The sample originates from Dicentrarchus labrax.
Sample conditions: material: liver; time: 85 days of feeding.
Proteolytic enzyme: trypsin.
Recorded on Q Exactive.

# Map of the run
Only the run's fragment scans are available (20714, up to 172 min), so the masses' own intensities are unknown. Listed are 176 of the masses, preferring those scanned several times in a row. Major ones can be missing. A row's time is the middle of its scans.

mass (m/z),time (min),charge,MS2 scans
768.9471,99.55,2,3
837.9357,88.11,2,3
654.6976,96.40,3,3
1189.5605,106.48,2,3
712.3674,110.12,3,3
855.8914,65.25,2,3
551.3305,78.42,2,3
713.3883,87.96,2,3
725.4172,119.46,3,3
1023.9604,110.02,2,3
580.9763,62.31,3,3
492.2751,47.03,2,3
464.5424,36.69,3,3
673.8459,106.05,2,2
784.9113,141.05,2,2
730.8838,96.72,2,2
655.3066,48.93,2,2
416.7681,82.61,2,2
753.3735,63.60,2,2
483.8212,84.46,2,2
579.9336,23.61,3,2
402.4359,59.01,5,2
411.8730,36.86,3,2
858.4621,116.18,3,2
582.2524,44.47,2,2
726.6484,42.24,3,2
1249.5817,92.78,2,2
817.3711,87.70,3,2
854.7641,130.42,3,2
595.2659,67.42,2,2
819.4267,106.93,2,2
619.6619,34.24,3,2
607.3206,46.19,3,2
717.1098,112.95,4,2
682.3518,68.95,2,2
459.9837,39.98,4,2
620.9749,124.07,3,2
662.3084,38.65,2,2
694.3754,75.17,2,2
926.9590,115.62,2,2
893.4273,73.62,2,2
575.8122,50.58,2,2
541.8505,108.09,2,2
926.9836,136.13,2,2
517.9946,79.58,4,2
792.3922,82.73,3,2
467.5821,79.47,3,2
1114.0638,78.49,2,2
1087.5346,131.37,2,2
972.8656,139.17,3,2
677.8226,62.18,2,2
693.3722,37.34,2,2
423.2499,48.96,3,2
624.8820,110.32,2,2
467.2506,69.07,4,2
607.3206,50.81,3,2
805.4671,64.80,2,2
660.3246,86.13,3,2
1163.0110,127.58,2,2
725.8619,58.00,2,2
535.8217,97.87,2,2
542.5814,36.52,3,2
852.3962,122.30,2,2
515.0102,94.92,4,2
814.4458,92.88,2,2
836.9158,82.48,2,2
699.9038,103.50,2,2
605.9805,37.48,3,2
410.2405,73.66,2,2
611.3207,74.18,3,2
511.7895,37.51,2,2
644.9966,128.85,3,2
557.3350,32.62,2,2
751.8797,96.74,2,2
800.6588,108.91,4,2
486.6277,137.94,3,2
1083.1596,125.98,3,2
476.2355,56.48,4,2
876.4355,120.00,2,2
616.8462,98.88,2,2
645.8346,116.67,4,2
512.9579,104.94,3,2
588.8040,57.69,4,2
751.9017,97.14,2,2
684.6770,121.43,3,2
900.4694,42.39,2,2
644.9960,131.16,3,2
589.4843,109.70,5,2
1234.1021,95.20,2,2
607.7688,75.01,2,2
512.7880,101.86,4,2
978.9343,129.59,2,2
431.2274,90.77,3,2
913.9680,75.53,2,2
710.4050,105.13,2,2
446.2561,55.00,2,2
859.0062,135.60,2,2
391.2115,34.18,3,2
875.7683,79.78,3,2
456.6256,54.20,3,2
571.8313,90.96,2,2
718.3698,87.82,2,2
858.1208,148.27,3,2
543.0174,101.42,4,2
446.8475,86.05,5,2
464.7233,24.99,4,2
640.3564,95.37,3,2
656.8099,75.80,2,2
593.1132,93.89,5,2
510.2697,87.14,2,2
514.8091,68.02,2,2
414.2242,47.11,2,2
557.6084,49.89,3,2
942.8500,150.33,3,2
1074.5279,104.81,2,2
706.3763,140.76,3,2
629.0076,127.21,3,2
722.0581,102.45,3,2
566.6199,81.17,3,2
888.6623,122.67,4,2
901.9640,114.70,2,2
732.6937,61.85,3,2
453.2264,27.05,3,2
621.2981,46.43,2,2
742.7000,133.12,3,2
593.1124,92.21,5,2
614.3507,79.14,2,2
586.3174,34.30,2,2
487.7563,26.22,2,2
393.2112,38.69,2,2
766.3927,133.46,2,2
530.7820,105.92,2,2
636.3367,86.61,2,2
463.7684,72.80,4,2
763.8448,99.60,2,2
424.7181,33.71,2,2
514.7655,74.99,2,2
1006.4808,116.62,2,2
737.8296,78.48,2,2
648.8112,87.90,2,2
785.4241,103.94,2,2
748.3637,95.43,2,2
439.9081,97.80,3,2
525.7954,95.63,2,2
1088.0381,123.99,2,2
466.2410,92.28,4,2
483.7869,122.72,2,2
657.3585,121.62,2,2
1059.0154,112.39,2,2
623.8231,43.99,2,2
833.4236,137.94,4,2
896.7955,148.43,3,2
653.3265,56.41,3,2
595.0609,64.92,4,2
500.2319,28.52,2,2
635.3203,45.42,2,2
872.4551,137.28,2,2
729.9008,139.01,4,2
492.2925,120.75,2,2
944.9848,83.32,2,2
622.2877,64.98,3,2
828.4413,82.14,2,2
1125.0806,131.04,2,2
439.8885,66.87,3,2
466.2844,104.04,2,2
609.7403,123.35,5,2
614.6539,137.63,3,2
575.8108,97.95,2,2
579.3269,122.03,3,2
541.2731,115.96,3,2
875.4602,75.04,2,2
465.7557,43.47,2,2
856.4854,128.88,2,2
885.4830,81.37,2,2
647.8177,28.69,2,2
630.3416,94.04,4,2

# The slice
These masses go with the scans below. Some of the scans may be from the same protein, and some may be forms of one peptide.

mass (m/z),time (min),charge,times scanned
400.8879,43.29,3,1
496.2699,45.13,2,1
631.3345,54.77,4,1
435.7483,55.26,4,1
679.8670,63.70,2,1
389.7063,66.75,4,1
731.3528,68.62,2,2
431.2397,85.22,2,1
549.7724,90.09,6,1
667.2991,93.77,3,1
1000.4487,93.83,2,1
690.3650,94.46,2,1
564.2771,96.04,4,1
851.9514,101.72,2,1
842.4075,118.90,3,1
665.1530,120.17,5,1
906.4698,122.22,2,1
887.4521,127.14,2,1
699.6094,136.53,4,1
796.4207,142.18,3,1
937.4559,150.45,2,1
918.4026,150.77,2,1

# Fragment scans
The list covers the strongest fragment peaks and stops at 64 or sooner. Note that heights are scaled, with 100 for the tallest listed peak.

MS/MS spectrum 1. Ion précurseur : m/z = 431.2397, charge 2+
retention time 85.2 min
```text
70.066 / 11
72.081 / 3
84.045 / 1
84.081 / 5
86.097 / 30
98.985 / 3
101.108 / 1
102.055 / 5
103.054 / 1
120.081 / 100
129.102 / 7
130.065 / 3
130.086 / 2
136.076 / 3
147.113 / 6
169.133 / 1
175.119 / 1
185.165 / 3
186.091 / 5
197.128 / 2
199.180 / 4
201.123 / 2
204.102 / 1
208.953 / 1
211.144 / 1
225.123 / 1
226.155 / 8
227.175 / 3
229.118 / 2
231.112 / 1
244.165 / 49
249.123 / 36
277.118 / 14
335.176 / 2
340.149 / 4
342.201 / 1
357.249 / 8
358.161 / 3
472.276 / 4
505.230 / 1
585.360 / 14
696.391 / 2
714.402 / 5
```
Peak assignments: 120.081 imm. F, 244.165 y2, 249.123 a2, 86.097 imm. L/I, 277.118 b2, 585.360 y5, 70.066 imm. P, 357.249 y3, 226.155 y2-H2O, 129.102 y1-H2O, 147.113 y1, 102.055 imm. E, 84.081 imm. K-NH3, 714.402 y6, 472.276 y4, 340.149 internal EID-H2O, 358.161 internal EID, 130.086 y1-NH3, 229.118 internal ID, 696.391 y6-H2O, 201.123 internal ID-CO, 84.045 imm. E-H2O, 101.108 imm. K, 505.230 b4, 211.144 internal LP, 342.201 internal IDL
Hits: {"FEIDLPK": 0.99}

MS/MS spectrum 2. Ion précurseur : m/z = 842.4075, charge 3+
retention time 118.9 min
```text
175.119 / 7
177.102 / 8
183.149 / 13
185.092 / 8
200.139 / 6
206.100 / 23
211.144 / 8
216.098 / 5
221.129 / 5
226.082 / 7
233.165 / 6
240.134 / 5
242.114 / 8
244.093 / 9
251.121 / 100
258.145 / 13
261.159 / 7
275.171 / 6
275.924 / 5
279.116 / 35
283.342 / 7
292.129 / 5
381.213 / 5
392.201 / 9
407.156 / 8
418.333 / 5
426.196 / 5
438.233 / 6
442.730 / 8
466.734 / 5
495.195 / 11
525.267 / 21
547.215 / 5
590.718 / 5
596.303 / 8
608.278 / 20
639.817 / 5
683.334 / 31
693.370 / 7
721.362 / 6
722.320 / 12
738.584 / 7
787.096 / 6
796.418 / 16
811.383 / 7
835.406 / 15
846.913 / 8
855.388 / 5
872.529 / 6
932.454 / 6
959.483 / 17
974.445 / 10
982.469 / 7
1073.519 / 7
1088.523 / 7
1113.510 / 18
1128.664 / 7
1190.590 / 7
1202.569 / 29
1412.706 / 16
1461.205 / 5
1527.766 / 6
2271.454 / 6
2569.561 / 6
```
Peak assignments: 251.121 a2, 279.116 b2, 683.334 y6, 1202.569 y10, 525.267 y4, 1113.510 b10, 959.483 y8, 796.418 y7, 1412.706 y12, 183.149 internal PI-CO, 258.145 y2-NH3, 244.093 internal NE, 392.201 b3, 407.156 internal NEY, 211.144 internal PI, 596.303 y5, 1088.523 y9, 226.082 internal NE-H2O, 261.159 internal FL, 233.165 internal FL-CO, 438.233 y3, 275.171 y2, 292.129 internal YQ, 216.098 internal NE-CO
Hits: {"MFLGDNAHLNPINEYLSASYQK": 0.99}

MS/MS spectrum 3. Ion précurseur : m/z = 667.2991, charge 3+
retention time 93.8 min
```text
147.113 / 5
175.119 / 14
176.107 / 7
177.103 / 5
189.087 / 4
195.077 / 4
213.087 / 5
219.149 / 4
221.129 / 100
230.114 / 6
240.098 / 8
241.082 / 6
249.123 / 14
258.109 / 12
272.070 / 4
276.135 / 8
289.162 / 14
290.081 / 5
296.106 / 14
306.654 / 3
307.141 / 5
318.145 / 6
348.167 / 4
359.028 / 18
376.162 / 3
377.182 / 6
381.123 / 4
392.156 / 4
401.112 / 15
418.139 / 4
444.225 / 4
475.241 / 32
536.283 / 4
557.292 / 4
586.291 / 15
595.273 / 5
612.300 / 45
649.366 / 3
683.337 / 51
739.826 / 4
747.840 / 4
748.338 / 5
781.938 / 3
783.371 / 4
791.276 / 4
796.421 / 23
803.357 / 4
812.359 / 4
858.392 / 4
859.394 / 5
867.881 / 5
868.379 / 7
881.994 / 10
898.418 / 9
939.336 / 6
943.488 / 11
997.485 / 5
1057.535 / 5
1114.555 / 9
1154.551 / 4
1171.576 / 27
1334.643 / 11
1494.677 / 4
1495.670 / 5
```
Peak assignments: 221.129 a2, 683.337 y5, 612.300 y4, 475.241 y3, 1171.576 y10, 796.421 y6, 586.291 y10²⁺, 175.119 y1, 249.123 b2, 289.162 y2, 258.109 internal QE, 943.488 y7, 1334.643 y11, 1114.555 y9, 240.098 internal QE-H2O, 276.135 internal FQ, 868.379 y14-NH3²⁺ M+1, 230.114 internal QE-CO, 377.182 b3, 290.081 internal EC[Carbamidomethyl], 867.881 y14-NH3²⁺, 748.338 y12²⁺ M+1, 595.273 y4-NH3, 1057.535 y8, 1495.670 y12 M+1, 747.840 y12²⁺, 272.070 internal EC[Carbamidomethyl]-H2O, 418.139 internal QEC[Carbamidomethyl], 1494.677 y12, 803.357 y13-H2O²⁺, 381.123 internal C[Carbamidomethyl]YG, 392.156 internal YGGN, 812.359 y13²⁺, 1154.551 y10-NH3, 306.654 y4²⁺, 376.162 internal GGNF
Hits: {"TFQEC[Carbamidomethyl]YGGNFLAHWNR": 0.99}

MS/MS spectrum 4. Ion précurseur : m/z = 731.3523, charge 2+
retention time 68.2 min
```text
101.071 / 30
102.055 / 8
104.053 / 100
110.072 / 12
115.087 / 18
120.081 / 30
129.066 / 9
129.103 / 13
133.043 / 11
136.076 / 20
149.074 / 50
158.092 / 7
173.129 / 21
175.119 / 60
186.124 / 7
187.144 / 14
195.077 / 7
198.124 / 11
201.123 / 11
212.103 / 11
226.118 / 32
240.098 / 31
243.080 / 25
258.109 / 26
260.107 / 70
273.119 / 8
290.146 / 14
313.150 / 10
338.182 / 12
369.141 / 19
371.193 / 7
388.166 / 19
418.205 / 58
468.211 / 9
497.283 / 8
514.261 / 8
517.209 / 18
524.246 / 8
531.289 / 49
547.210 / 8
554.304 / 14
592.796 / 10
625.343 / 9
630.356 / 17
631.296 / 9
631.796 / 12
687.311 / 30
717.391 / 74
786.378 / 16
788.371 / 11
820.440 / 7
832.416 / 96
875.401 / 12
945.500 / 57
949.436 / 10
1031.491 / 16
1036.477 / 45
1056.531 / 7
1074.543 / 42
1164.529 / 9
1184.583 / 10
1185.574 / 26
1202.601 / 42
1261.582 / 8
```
Peak assignments: 104.053 imm. M, 832.416 y8, 717.391 y7, 260.107 b2, 175.119 y1, 418.205 y4, 945.500 y9, 531.289 y5, 1202.601 y11, 1074.543 y10, 240.098 internal QE-H2O, 101.071 imm. Q, 258.109 internal QE, 1185.574 y11-NH3, 243.080 b2-NH3, 388.166 b3, 517.209 b4, 630.356 y6, 290.146 y2, 592.796 y11-H2O²⁺, 1184.583 y11-H2O, 129.066 internal GA, 102.055 imm. E, 514.261 y5-NH3, 273.119 y2-NH3, 158.092 y1-NH3, 371.193 internal QEI, 1056.531 y10-H2O
Hits: {"MQQEIDSVIGADR": 0.99}

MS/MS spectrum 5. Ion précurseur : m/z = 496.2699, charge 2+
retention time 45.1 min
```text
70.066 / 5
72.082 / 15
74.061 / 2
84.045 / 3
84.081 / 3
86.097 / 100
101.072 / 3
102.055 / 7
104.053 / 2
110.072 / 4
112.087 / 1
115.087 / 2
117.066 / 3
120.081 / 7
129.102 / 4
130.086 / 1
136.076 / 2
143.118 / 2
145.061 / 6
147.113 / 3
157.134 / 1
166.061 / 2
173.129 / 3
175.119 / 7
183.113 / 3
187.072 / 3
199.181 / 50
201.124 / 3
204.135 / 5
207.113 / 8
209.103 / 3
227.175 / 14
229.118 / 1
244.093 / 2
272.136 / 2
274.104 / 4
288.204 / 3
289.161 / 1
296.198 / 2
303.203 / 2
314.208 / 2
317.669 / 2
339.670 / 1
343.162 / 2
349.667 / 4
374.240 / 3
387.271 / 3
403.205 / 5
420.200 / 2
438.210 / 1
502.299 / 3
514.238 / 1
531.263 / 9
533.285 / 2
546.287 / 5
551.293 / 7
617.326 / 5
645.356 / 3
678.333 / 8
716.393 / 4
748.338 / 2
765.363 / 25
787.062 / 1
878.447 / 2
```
Peak assignments: 86.097 imm. L/I, 199.181 a2, 765.363 y6, 227.175 b2, 531.263 y4, 678.333 y5, 175.119 y1, 120.081 imm. F, 403.205 y3, 201.124 internal LS, 84.045 imm. Q-NH3, 183.113 internal LS-H2O, 101.072 imm. Q, 173.129 internal LS-CO, 296.198 b3-H2O, 314.208 b3, 748.338 y6-NH3, 272.136 y2-NH3, 878.447 y7, 514.238 y4-NH3, 112.087 imm. R-NH3, 339.670 y5²⁺, 289.161 y2
Hits: {"LLSFQNNR": 0.99}
Probable co-eluting peptide: AHGATIM[Oxidation]AAVGDAVGK, charge 3, m/z 495.59; its peaks: 147.113 y1, 204.135 y2, 209.103 b2, 303.203 y3, 374.240 y4, 438.210 b5, 546.287 y6, 551.293 b6, 645.356 y7, 716.393 y8

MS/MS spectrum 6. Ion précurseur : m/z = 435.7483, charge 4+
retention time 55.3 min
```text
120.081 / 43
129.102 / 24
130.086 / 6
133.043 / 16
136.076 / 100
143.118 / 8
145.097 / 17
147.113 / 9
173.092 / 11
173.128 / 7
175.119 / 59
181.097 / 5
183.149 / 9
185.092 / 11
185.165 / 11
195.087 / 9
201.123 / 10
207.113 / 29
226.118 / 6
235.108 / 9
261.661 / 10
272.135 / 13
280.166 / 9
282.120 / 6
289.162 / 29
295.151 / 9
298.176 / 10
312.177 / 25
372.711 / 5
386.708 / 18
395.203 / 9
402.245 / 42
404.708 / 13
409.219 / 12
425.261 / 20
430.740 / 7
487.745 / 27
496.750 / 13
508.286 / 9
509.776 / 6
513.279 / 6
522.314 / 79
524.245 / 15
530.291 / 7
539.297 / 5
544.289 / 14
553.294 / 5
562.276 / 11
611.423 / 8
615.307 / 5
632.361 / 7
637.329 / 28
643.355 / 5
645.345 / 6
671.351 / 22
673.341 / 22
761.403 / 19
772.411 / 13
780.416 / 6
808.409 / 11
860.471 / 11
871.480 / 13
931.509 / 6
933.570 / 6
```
Peak assignments: 136.076 imm. Y, 522.314 y4, 175.119 y1, 487.745 b9-H2O²⁺, 312.177 y2, 671.351 b6, 425.261 y3, 544.289 b10-H2O²⁺, 404.708 b7²⁺, 496.750 b9²⁺, 185.092 internal PS, 808.409 b7, 201.123 internal SI, 261.661 y4²⁺, 298.176 internal PSI, 195.087 b2, 395.203 b4, 280.166 internal PSI-H2O, 295.151 y2-NH3, 508.286 b5, 173.128 internal SI-CO, 780.416 a7, 282.120 b3, 553.294 b10²⁺, 643.355 a6
Hits: {"HGSIIYHPSILPLHR": 0.99}

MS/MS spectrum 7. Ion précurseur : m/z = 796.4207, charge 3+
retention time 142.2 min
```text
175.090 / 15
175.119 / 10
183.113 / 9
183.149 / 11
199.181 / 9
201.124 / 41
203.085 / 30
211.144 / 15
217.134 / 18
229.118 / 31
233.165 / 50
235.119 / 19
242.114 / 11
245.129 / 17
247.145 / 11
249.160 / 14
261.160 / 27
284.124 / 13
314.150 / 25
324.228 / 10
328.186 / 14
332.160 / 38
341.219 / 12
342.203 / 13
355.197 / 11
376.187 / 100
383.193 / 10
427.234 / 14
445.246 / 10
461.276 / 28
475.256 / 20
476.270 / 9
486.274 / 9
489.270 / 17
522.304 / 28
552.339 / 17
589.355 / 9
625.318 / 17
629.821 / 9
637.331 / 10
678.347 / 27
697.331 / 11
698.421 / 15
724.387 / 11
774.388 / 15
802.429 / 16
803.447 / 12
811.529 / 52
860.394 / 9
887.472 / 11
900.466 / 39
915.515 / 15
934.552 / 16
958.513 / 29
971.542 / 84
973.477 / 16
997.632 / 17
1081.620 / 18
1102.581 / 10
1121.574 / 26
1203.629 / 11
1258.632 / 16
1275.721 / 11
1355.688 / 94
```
Peak assignments: 376.187 b3, 1355.688 y11, 233.165 a2, 900.466 y15²⁺, 332.160 internal PFS, 958.513 y8, 522.304 y4, 461.276 a4, 678.347 y11²⁺, 261.160 b2, 1121.574 y9, 314.150 internal PFS-H2O, 489.270 b4, 1258.632 y10, 774.388 y6, 328.186 internal DIV, 342.203 internal LDI, 887.472 y7, 175.119 y1, 637.331 y5, 445.246 internal PFSL, 629.821 y10²⁺
Hits: {"FLDIVPFSLPHYALHDISFR": 0.99}
Probable co-eluting peptide: YISPFHDIPIYADESQNIFHVVVEVPR, charge 4, m/z 796.91; its peaks: 698.421 y6, 860.394 b7, 934.552 y8, 973.477 b8, 1081.620 y9

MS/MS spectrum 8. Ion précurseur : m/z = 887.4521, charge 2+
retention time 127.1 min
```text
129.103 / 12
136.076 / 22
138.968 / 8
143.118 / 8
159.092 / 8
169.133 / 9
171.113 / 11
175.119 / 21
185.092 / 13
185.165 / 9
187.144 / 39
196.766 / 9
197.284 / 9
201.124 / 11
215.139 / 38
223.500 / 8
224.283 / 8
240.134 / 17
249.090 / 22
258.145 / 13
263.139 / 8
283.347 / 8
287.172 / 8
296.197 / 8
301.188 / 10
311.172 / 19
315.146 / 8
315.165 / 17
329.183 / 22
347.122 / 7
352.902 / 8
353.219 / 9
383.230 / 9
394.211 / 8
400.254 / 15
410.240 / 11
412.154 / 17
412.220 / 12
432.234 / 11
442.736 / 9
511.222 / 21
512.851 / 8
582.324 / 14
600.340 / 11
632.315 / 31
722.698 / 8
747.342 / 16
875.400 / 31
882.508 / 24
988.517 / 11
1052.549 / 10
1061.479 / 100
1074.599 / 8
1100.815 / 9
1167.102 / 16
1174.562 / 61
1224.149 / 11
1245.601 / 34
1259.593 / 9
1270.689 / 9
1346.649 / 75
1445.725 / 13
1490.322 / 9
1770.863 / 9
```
Peak assignments: 1061.479 y8, 1346.649 y11, 1174.562 y9, 1245.601 y10, 632.315 y5, 875.400 y7, 329.183 b4, 175.119 y1, 311.172 b4-H2O, 240.134 b3-H2O, 315.165 internal GSAV, 747.342 y6, 582.324 b7-H2O, 258.145 b3, 1445.725 y12, 600.340 b7, 201.124 internal VT, 171.113 b2, 410.240 b5-H2O, 432.234 y3, 301.188 a4, 159.092 imm. W, 315.146 internal WQ, 143.118 a2
Hits: {"LGSAVTAIWQDAEWAR": 0.99}

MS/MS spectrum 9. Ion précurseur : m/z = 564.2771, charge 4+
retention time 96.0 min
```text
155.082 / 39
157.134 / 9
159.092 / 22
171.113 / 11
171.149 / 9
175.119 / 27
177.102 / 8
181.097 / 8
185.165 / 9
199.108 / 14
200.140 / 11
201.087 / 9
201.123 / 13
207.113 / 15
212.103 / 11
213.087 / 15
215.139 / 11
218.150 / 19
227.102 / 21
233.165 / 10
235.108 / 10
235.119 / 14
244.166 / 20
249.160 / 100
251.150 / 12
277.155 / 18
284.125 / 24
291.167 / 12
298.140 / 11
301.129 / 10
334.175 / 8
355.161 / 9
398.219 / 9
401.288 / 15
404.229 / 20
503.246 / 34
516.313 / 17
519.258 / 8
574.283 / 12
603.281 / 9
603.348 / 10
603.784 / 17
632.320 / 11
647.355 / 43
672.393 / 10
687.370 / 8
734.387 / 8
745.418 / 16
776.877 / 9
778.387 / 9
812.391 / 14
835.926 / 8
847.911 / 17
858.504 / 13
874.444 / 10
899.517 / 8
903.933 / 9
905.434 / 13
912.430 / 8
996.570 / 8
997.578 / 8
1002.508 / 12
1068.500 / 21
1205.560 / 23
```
Peak assignments: 249.160 a2, 647.355 y5, 284.125 internal GPE, 1205.560 y9, 159.092 imm. W, 1068.500 y8, 404.229 y3, 218.150 y2, 277.155 b2, 847.911 y14²⁺, 812.391 y13²⁺, 905.434 y7, 201.123 y2-NH3, 200.140 y2-H2O, 298.140 internal PEA, 776.877 y12²⁺, 903.933 y15-NH3²⁺, 355.161 internal GPEA, 603.281 y9²⁺, 398.219 internal FIH, 334.175 b3, 912.430 y15²⁺, 519.258 y4
Hits: {"YLGPEAASFIHYEEKDWAK": 0.99}

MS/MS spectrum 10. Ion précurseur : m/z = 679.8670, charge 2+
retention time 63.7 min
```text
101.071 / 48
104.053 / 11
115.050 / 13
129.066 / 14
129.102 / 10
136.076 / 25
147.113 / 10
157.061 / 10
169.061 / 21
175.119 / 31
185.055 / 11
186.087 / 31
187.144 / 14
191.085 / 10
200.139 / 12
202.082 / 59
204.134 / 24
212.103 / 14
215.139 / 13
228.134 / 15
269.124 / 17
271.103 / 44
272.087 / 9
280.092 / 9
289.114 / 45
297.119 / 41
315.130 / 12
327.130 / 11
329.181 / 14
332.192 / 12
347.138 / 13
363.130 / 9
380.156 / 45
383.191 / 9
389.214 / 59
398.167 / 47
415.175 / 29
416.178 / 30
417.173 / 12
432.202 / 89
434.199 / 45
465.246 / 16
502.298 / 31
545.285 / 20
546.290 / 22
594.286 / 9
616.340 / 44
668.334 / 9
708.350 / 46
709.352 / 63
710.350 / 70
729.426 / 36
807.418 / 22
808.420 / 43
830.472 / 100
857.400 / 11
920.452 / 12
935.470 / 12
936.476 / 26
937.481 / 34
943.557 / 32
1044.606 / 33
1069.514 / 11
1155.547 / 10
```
Peak assignments: 830.472 y8, 389.214 y4, 101.071 imm. Q, 398.167 b4-H2O, 616.340 y6, 297.119 b3-H2O, 729.426 y7, 1044.606 y10, 943.557 y9, 502.298 y5, 416.178 b4, 204.134 y2, 169.061 b2-H2O, 329.181 internal TLN, 332.192 y3, 315.130 b3, 147.113 y1, 129.102 y1-H2O
Hits: {"EGQTITLNIGQGK": 0.99}

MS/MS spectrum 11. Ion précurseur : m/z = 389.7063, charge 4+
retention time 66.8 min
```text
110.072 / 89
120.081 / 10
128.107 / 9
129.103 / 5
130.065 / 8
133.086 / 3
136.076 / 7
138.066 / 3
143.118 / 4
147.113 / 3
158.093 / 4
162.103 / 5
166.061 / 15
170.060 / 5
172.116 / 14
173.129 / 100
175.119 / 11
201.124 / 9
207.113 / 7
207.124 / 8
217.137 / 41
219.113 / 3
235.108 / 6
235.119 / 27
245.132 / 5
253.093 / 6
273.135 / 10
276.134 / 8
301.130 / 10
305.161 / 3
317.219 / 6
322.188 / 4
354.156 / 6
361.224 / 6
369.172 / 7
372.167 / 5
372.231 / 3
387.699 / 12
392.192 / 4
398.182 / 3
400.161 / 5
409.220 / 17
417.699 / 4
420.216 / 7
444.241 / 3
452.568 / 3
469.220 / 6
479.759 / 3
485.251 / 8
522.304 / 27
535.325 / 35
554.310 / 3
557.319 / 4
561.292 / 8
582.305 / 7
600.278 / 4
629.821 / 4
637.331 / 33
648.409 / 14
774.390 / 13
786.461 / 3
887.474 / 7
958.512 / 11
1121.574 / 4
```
Relative to scan 7, the neutral mass is about 831.44 Da lighter. Recurring here: scan 7's y1, y4, y5, y6, y7, y8, y9 and y10²⁺.
Peak assignments: 173.129 a2, 110.072 imm. H, 637.331 y5, 235.119 internal PH, 522.304 y4, 409.220 y3, 774.390 y6, 387.699 y6²⁺, 175.119 y1, 958.512 y8, 301.130 internal HY, 120.081 imm. F, 273.135 internal HY-CO, 201.124 b2, 485.251 internal HYAL, 561.292 y9²⁺, 207.124 internal PH-CO, 207.113 internal YA-CO, 136.076 imm. Y, 887.474 y7, 582.305 internal PHYAL, 420.216 y10³⁺, 253.093 internal HD, 469.220 internal PHYA, 235.108 internal YA, 372.167 internal HYA, 1121.574 y9, 392.192 y3-NH3, 158.093 y1-NH3, 322.188 y2, 629.821 y10²⁺, 452.568 y11³⁺, 444.241 y7²⁺, 479.759 y8²⁺, 305.161 y2-NH3, 398.182 internal PHY
Hits: {"SLPHYALHDISFR": 0.99}

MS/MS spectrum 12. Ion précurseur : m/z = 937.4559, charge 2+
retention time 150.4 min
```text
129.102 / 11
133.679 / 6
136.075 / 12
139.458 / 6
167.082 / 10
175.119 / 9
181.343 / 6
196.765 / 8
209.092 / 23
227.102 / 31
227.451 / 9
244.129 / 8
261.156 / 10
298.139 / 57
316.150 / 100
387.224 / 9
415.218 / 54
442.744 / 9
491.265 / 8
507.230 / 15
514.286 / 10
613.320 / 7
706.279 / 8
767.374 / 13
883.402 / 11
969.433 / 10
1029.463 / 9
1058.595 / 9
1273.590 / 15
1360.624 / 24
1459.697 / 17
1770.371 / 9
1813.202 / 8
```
Peak assignments: 316.150 b3, 298.139 b3-H2O, 415.218 b4, 227.102 b2-H2O, 1360.624 y11, 1459.697 y12, 1273.590 y10, 507.230 internal FEVM, 767.374 y6, 129.102 y1-H2O, 261.156 y2, 514.286 b5, 1029.463 y8, 387.224 a4, 491.265 y4, 244.129 y2-NH3
Hits: {"[Acetyl]-TTAVVSPFFDFEVMNK": 0.99}

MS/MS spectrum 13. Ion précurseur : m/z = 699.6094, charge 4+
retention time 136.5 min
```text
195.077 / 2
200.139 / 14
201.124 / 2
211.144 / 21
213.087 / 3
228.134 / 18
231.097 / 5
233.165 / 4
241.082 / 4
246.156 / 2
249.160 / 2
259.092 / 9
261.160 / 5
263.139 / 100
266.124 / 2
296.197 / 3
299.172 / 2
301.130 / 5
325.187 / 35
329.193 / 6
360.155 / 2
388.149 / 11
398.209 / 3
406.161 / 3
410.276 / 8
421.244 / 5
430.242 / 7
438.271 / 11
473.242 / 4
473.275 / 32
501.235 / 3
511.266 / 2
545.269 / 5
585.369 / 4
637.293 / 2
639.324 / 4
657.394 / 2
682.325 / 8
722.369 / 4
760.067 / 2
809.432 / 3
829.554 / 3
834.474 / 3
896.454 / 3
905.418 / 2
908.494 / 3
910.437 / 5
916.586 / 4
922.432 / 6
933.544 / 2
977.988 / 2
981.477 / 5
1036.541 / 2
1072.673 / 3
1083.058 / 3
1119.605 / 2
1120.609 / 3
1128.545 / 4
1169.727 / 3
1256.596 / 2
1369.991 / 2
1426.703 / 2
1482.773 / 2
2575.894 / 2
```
Peak assignments: 388.149 b3-H2O, 259.092 b2, 682.325 y6, 430.242 y4, 329.193 y3, 545.269 y5, 231.097 a2, 981.477 y9, 910.437 y8, 241.082 b2-H2O, 1128.545 y10, 398.209 y7²⁺, 501.235 b4-H2O, 406.161 b3, 1256.596 y11, 1426.703 y13
Hits: {"EEFLLPIYHQVAVQFADLHDTPGR": 0.99}

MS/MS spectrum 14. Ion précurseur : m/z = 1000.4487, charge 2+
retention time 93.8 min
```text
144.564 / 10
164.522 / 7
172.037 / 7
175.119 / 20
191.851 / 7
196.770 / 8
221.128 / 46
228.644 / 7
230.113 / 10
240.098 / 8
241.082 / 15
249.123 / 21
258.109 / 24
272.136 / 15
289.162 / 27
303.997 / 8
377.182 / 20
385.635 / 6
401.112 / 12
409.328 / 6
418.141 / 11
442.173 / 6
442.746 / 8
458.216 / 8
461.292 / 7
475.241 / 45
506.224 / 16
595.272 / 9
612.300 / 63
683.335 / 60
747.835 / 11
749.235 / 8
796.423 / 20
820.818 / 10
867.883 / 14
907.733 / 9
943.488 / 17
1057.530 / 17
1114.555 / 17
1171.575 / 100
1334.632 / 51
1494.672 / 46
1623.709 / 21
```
Same neutral mass as scan 3, at another charge and at about the same time. The peaks in common include scan 3's y6, y7, y8, y9, y10, y11, y12 and y12²⁺.
Peak assignments: 1171.575 y10, 612.300 y4, 683.335 y5, 1334.632 y11, 221.128 a2, 1494.672 y12, 475.241 y3, 289.162 y2, 258.109 internal QE, 249.123 b2, 1623.709 y13, 175.119 y1, 796.423 y6, 377.182 b3, 1114.555 y9, 943.488 y7, 1057.530 y8, 506.224 b4, 272.136 y2-NH3, 867.883 y14-NH3²⁺, 747.835 y12²⁺, 418.141 internal QEC[Carbamidomethyl], 230.113 internal QE-CO, 595.272 y4-NH3, 240.098 internal QE-H2O, 458.216 y3-NH3
Hits: {"TFQEC[Carbamidomethyl]YGGNFLAHWNR": 0.99}

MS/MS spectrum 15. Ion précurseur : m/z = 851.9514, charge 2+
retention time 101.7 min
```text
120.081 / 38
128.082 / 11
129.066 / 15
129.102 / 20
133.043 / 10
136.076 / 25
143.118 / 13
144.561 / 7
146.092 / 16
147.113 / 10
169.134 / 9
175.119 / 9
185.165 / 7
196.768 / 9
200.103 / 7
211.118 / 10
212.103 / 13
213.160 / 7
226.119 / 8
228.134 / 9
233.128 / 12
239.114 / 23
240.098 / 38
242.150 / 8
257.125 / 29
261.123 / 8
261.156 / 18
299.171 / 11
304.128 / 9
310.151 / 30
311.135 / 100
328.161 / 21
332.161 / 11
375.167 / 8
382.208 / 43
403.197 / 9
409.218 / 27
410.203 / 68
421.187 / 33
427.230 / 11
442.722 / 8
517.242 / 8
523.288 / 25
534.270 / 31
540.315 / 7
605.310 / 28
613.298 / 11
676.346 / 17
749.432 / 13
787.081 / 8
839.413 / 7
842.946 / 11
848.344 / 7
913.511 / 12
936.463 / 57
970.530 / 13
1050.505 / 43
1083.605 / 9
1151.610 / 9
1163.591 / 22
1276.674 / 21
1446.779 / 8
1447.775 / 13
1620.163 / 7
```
Peak assignments: 311.135 b3-NH3, 410.203 b4-NH3, 936.463 y8, 1050.505 y9, 240.098 b2-NH3, 421.187 y3, 534.270 y4, 310.151 b3-H2O, 257.125 b2, 605.310 y5, 409.218 b4-H2O, 136.076 imm. Y, 523.288 b5-NH3, 239.114 b2-H2O, 1163.591 y10, 1276.674 y11, 328.161 b3, 129.102 y1-H2O, 261.156 y2, 676.346 y6, 749.432 b7-H2O, 1447.775 y13 M+1, 212.103 internal NP, 233.128 internal PY-CO, 842.946 precursor-H2O²⁺, 427.230 b4, 332.161 internal PYA, 299.171 internal QAV, 133.043 imm. C(cam), 147.113 y1, 228.134 internal LN, 403.197 internal PYAA, 517.242 y4-NH3, 261.123 internal PY, 1446.779 y13, 375.167 internal NPY, 839.413 y7, 185.165 internal VL-CO, 540.315 b5, 200.103 internal QA, 213.160 internal VL
Hits: {"QQAVLLNPYAALC[Carbamidomethyl]NK": 0.99}

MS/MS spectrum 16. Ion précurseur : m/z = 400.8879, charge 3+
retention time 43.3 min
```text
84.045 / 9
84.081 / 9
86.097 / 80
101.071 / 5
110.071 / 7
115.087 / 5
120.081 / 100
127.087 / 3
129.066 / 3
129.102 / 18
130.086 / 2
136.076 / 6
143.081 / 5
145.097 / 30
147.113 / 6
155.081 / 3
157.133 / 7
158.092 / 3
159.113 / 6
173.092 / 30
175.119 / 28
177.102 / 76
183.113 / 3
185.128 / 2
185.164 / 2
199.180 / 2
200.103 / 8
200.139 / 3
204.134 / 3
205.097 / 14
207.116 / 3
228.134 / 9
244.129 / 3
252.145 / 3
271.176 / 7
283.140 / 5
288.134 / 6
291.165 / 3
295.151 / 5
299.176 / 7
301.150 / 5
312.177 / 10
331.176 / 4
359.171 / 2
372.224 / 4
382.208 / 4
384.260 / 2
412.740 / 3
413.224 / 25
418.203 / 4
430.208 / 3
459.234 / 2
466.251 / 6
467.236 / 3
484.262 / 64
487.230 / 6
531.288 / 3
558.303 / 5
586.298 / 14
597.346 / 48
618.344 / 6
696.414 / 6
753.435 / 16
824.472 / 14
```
Peak assignments: 120.081 imm. F, 86.097 imm. L/I, 177.102 a2, 484.262 y4, 597.346 y5, 173.092 internal TA, 145.097 internal TA-CO, 175.119 y1, 413.224 y3, 753.435 y7, 586.298 b7-H2O, 205.097 b2, 824.472 y8, 312.177 y2, 228.134 internal AGV, 200.103 internal AAG, 110.071 imm. H, 157.133 internal IA-CO, 299.176 y5²⁺, 466.251 y4-H2O, 696.414 y6, 487.230 b6-H2O, 288.134 b3-H2O, 101.071 internal AG-CO, 115.087 internal AA-CO, 143.081 internal AA, 301.150 internal TAAG, 295.151 y2-NH3, 244.129 internal TAA, 467.236 y4-NH3, 158.092 y1-NH3, 155.081 internal TA-H2O, 412.740 y8²⁺, 129.066 internal AG, 207.116 y3²⁺, 430.208 b5-H2O, 359.171 b4-H2O, 185.128 internal IA
Hits: {"GFTAAGVIATHR": 0.99}

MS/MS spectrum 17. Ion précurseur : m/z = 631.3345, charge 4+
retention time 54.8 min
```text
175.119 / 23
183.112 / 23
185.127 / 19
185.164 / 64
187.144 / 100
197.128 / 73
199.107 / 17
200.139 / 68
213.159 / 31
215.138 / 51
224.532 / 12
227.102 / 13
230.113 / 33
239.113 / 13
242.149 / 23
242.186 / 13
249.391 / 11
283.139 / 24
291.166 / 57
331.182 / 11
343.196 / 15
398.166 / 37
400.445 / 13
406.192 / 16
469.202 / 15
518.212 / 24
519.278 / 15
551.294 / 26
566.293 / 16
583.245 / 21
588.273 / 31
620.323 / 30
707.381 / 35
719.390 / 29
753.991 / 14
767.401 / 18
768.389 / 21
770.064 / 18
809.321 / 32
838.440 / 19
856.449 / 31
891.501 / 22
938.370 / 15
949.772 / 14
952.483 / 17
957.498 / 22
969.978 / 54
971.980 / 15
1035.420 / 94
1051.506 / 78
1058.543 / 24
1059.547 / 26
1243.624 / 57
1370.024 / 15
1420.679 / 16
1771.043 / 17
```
Peak assignments: 187.144 a2, 197.128 b2-H2O, 291.166 y3, 1243.624 y12, 969.978 y19²⁺, 215.138 b2, 398.166 internal PGQD, 230.113 internal TAG, 856.449 y8, 620.323 y6, 719.390 y7, 1059.547 y10 M+1, 1058.543 y10, 283.139 internal PGQ, 242.149 internal AGL, 957.498 y9, 583.245 internal PGQDAN, 838.440 y8-H2O, 770.064 y23³⁺, 406.192 y4, 343.196 b4, 519.278 y5, 469.202 internal PGQDA
Hits: {"LTAGLKPGQDANLGQTTHVTLDGSK": 0.99}

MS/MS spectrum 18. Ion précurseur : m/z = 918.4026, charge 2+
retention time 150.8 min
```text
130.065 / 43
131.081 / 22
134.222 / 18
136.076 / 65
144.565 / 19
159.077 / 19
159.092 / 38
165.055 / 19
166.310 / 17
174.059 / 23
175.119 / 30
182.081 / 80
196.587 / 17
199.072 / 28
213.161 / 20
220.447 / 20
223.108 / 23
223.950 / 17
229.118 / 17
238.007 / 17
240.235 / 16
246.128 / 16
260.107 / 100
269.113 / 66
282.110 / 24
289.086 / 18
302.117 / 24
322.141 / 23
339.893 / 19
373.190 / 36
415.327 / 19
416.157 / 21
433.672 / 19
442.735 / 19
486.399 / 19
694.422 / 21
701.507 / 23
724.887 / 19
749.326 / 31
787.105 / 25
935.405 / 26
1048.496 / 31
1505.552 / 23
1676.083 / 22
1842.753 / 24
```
Peak assignments: 260.107 b2, 182.081 y1, 269.113 y2, 136.076 imm. Y, 159.092 imm. W, 373.190 b3, 1048.496 b8, 749.326 b6, 935.405 b7, 322.141 y3-H2O, 131.081 internal AS-CO, 416.157 internal NDW, 159.077 internal AS
Hits: {"VC[Carbamidomethyl]IFNDWLESTMASY": 0.99}

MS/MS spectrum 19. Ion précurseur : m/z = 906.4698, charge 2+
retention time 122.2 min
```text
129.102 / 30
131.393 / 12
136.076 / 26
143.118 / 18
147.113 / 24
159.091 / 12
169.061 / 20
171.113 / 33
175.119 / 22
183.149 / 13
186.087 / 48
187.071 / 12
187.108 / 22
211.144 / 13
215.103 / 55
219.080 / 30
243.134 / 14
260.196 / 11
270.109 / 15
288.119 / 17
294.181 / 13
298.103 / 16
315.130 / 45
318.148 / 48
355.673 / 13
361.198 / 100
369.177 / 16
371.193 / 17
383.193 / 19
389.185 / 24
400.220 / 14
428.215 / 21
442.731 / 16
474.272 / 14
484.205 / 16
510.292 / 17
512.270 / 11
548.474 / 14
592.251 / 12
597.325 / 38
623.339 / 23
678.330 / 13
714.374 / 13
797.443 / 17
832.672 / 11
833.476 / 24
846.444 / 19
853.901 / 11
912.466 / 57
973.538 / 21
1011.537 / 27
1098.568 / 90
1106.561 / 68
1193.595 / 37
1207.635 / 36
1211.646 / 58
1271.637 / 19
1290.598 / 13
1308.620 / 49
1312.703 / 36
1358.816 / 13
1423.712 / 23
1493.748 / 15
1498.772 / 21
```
Peak assignments: 1098.568 y10, 1211.646 y11, 912.466 y8, 215.103 b2, 597.325 y5, 1312.703 y12, 129.102 y1-H2O, 1011.537 y9, 136.076 imm. Y, 147.113 y1, 187.108 a2, 1498.772 y14, 288.119 internal GET, 510.292 y4, 371.193 b4, 797.443 y7, 270.109 internal GET-H2O, 714.374 b7, 260.196 y2
Hits: {"VDVGETLSVDTVSSYLK": 0.99}

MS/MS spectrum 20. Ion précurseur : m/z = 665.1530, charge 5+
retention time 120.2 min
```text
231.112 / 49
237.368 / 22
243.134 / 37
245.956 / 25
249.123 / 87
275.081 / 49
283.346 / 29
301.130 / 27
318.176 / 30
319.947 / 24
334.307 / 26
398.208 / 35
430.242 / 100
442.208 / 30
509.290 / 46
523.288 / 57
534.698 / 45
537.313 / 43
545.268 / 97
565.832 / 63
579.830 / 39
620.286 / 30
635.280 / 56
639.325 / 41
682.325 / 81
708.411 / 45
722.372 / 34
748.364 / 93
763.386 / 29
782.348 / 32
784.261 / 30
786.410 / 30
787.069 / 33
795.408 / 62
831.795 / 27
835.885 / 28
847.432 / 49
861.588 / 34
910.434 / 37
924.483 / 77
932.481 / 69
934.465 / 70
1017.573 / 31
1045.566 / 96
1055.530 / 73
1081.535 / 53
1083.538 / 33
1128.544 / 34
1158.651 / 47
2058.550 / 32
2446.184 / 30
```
Compared with scan 13, the neutral mass is about 526.32 Da heavier. Shared peaks include scan 13's y4, y5, y6, y7²⁺, y8 and y10. Moved by the same mass: scan 13's b3 to 932.481 (b7 here).
Peak assignments: 430.242 y4, 545.268 y5, 1045.566 b8, 682.325 y6, 932.481 b7, 795.408 y7, 523.288 b8²⁺, 1158.651 b9, 639.325 internal PIYHQ, 579.830 b9²⁺, 910.434 y8, 398.208 y7²⁺, 1128.544 y10, 1017.573 a8, 620.286 y11-NH3²⁺, 763.386 y14²⁺
Hits: {"LKEREEFLLPIYHQVAVQFADLHDTPGR": 0.90}

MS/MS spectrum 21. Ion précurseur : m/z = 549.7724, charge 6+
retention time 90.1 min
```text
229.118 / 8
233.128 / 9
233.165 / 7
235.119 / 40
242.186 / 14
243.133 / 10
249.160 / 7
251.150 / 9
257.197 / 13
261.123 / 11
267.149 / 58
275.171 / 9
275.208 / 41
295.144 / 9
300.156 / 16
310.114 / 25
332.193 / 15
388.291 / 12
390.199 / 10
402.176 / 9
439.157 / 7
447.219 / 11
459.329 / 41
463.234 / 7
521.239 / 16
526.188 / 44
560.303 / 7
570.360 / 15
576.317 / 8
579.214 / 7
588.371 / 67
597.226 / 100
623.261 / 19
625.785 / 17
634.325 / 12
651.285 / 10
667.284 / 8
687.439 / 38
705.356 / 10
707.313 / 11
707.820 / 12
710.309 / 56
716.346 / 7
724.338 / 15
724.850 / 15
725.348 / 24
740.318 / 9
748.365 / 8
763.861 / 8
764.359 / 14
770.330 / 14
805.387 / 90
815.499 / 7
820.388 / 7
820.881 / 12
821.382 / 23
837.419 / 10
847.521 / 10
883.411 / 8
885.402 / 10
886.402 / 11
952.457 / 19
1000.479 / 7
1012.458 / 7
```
Peak assignments: 588.371 y5, 710.309 b7, 275.208 y2, 459.329 y4, 687.439 y6, 310.114 internal HGD, 623.261 internal PHLC[Carbamidomethyl]D, 300.156 internal VEA, 570.360 y5-H2O, 770.330 internal PHLC[Carbamidomethyl]DF, 257.197 y2-H2O, 388.291 y3, 390.199 internal FLE, 740.318 b13²⁺, 402.176 internal THY, 439.157 internal EHGD, 815.499 y7
Hits: {"LASEHGDPHLC[Carbamidomethyl]DFLETHYLNEQVEAIKK": 0.90}

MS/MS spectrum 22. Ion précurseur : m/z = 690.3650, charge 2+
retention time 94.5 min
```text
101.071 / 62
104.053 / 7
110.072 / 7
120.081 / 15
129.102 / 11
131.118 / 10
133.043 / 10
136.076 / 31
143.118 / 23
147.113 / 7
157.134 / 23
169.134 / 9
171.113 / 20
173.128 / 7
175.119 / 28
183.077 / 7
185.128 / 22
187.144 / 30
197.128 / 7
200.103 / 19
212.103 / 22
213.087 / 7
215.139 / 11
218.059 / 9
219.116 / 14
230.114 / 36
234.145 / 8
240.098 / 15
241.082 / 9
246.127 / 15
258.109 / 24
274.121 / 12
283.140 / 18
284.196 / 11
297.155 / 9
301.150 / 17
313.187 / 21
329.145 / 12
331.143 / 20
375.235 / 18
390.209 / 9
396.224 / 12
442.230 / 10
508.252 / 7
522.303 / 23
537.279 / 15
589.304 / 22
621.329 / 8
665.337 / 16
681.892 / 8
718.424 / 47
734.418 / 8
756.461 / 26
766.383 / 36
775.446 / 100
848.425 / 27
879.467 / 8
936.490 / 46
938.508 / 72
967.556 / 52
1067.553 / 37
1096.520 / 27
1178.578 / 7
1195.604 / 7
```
Peak assignments: nothing assigned
Hits: unknown

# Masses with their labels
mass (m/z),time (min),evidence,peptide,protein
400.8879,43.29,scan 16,GFTAAGVIATHR,pycr1b
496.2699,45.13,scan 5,LLSFQNNR,Ferritin (A0A8C4NT77)
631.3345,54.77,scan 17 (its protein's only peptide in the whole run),LTAGLKPGQDANLGQTTHVTLDGSK,Trafficking protein particle complex subunit 11 (A0A8C4DLA9) (rests on one peptide)
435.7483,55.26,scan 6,HGSIIYHPSILPLHR,aldh1l2
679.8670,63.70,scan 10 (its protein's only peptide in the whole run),EGQTITLNIGQGK,necap1 (rests on one peptide)
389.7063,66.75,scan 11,SLPHYALHDISFR,Cytochrome P450 2G1 (A0A8C4ENN1)
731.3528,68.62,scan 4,MQQEIDSVIGADR,Cytochrome P450 2G1 (A0A8C4ENN1)
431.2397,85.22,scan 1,FEIDLPK,Copper transport protein ATOX1 (A0A8C4NPK0)
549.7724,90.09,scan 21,LASEHGDPHLC[Carbamidomethyl]DFLETHYLNEQVEAIKK,Ferritin (A0A8C4NT77)
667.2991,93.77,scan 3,TFQEC[Carbamidomethyl]YGGNFLAHWNR,echs1
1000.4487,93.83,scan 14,TFQEC[Carbamidomethyl]YGGNFLAHWNR,echs1
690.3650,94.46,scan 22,no label,-
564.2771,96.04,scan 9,YLGPEAASFIHYEEKDWAK,Amine oxidase (A0A8C4EFQ9)
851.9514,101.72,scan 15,QQAVLLNPYAALC[Carbamidomethyl]NK,ttc36
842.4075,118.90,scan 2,MFLGDNAHLNPINEYLSASYQK,iqgap1
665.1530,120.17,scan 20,LKEREEFLLPIYHQVAVQFADLHDTPGR,acaca
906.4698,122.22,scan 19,VDVGETLSVDTVSSYLK,uggt2
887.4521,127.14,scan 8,LGSAVTAIWQDAEWAR,Amine oxidase (A0A8C4EFQ9)
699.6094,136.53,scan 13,EEFLLPIYHQVAVQFADLHDTPGR,acaca
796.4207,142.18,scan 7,FLDIVPFSLPHYALHDISFR,Cytochrome P450 2G1 (A0A8C4ENN1)
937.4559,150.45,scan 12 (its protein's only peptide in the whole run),[Acetyl]-TTAVVSPFFDFEVMNK,zfp36l1a (rests on one peptide)
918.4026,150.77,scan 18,VC[Carbamidomethyl]IFNDWLESTMASY,trypsin (A0A8P4K5A2)

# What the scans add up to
- Scans 4, 7 and 11: 3 peptides of Cytochrome P450 2G1 (LOC127363091, A0A8C4ENN1). These scans cover residues 325-337 and 360-379 of its 492 residues.
- Scans 5 and 21: 2 peptides of Ferritin (LOC127355820, A0A8C4NT77). These scans cover residues 70-77 and 121-148 of its 180 residues.
- Scans 8 and 9: 2 peptides of Amine oxidase (A0A8C4EFQ9). These scans cover residues 241-256 and 380-398 of its 570 residues.
- Scans 13 and 20: 2 peptides of acetyl-CoA carboxylase (acaca, A0A8C4HG19). These scans cover residues 2250-2277 of its 2429 residues.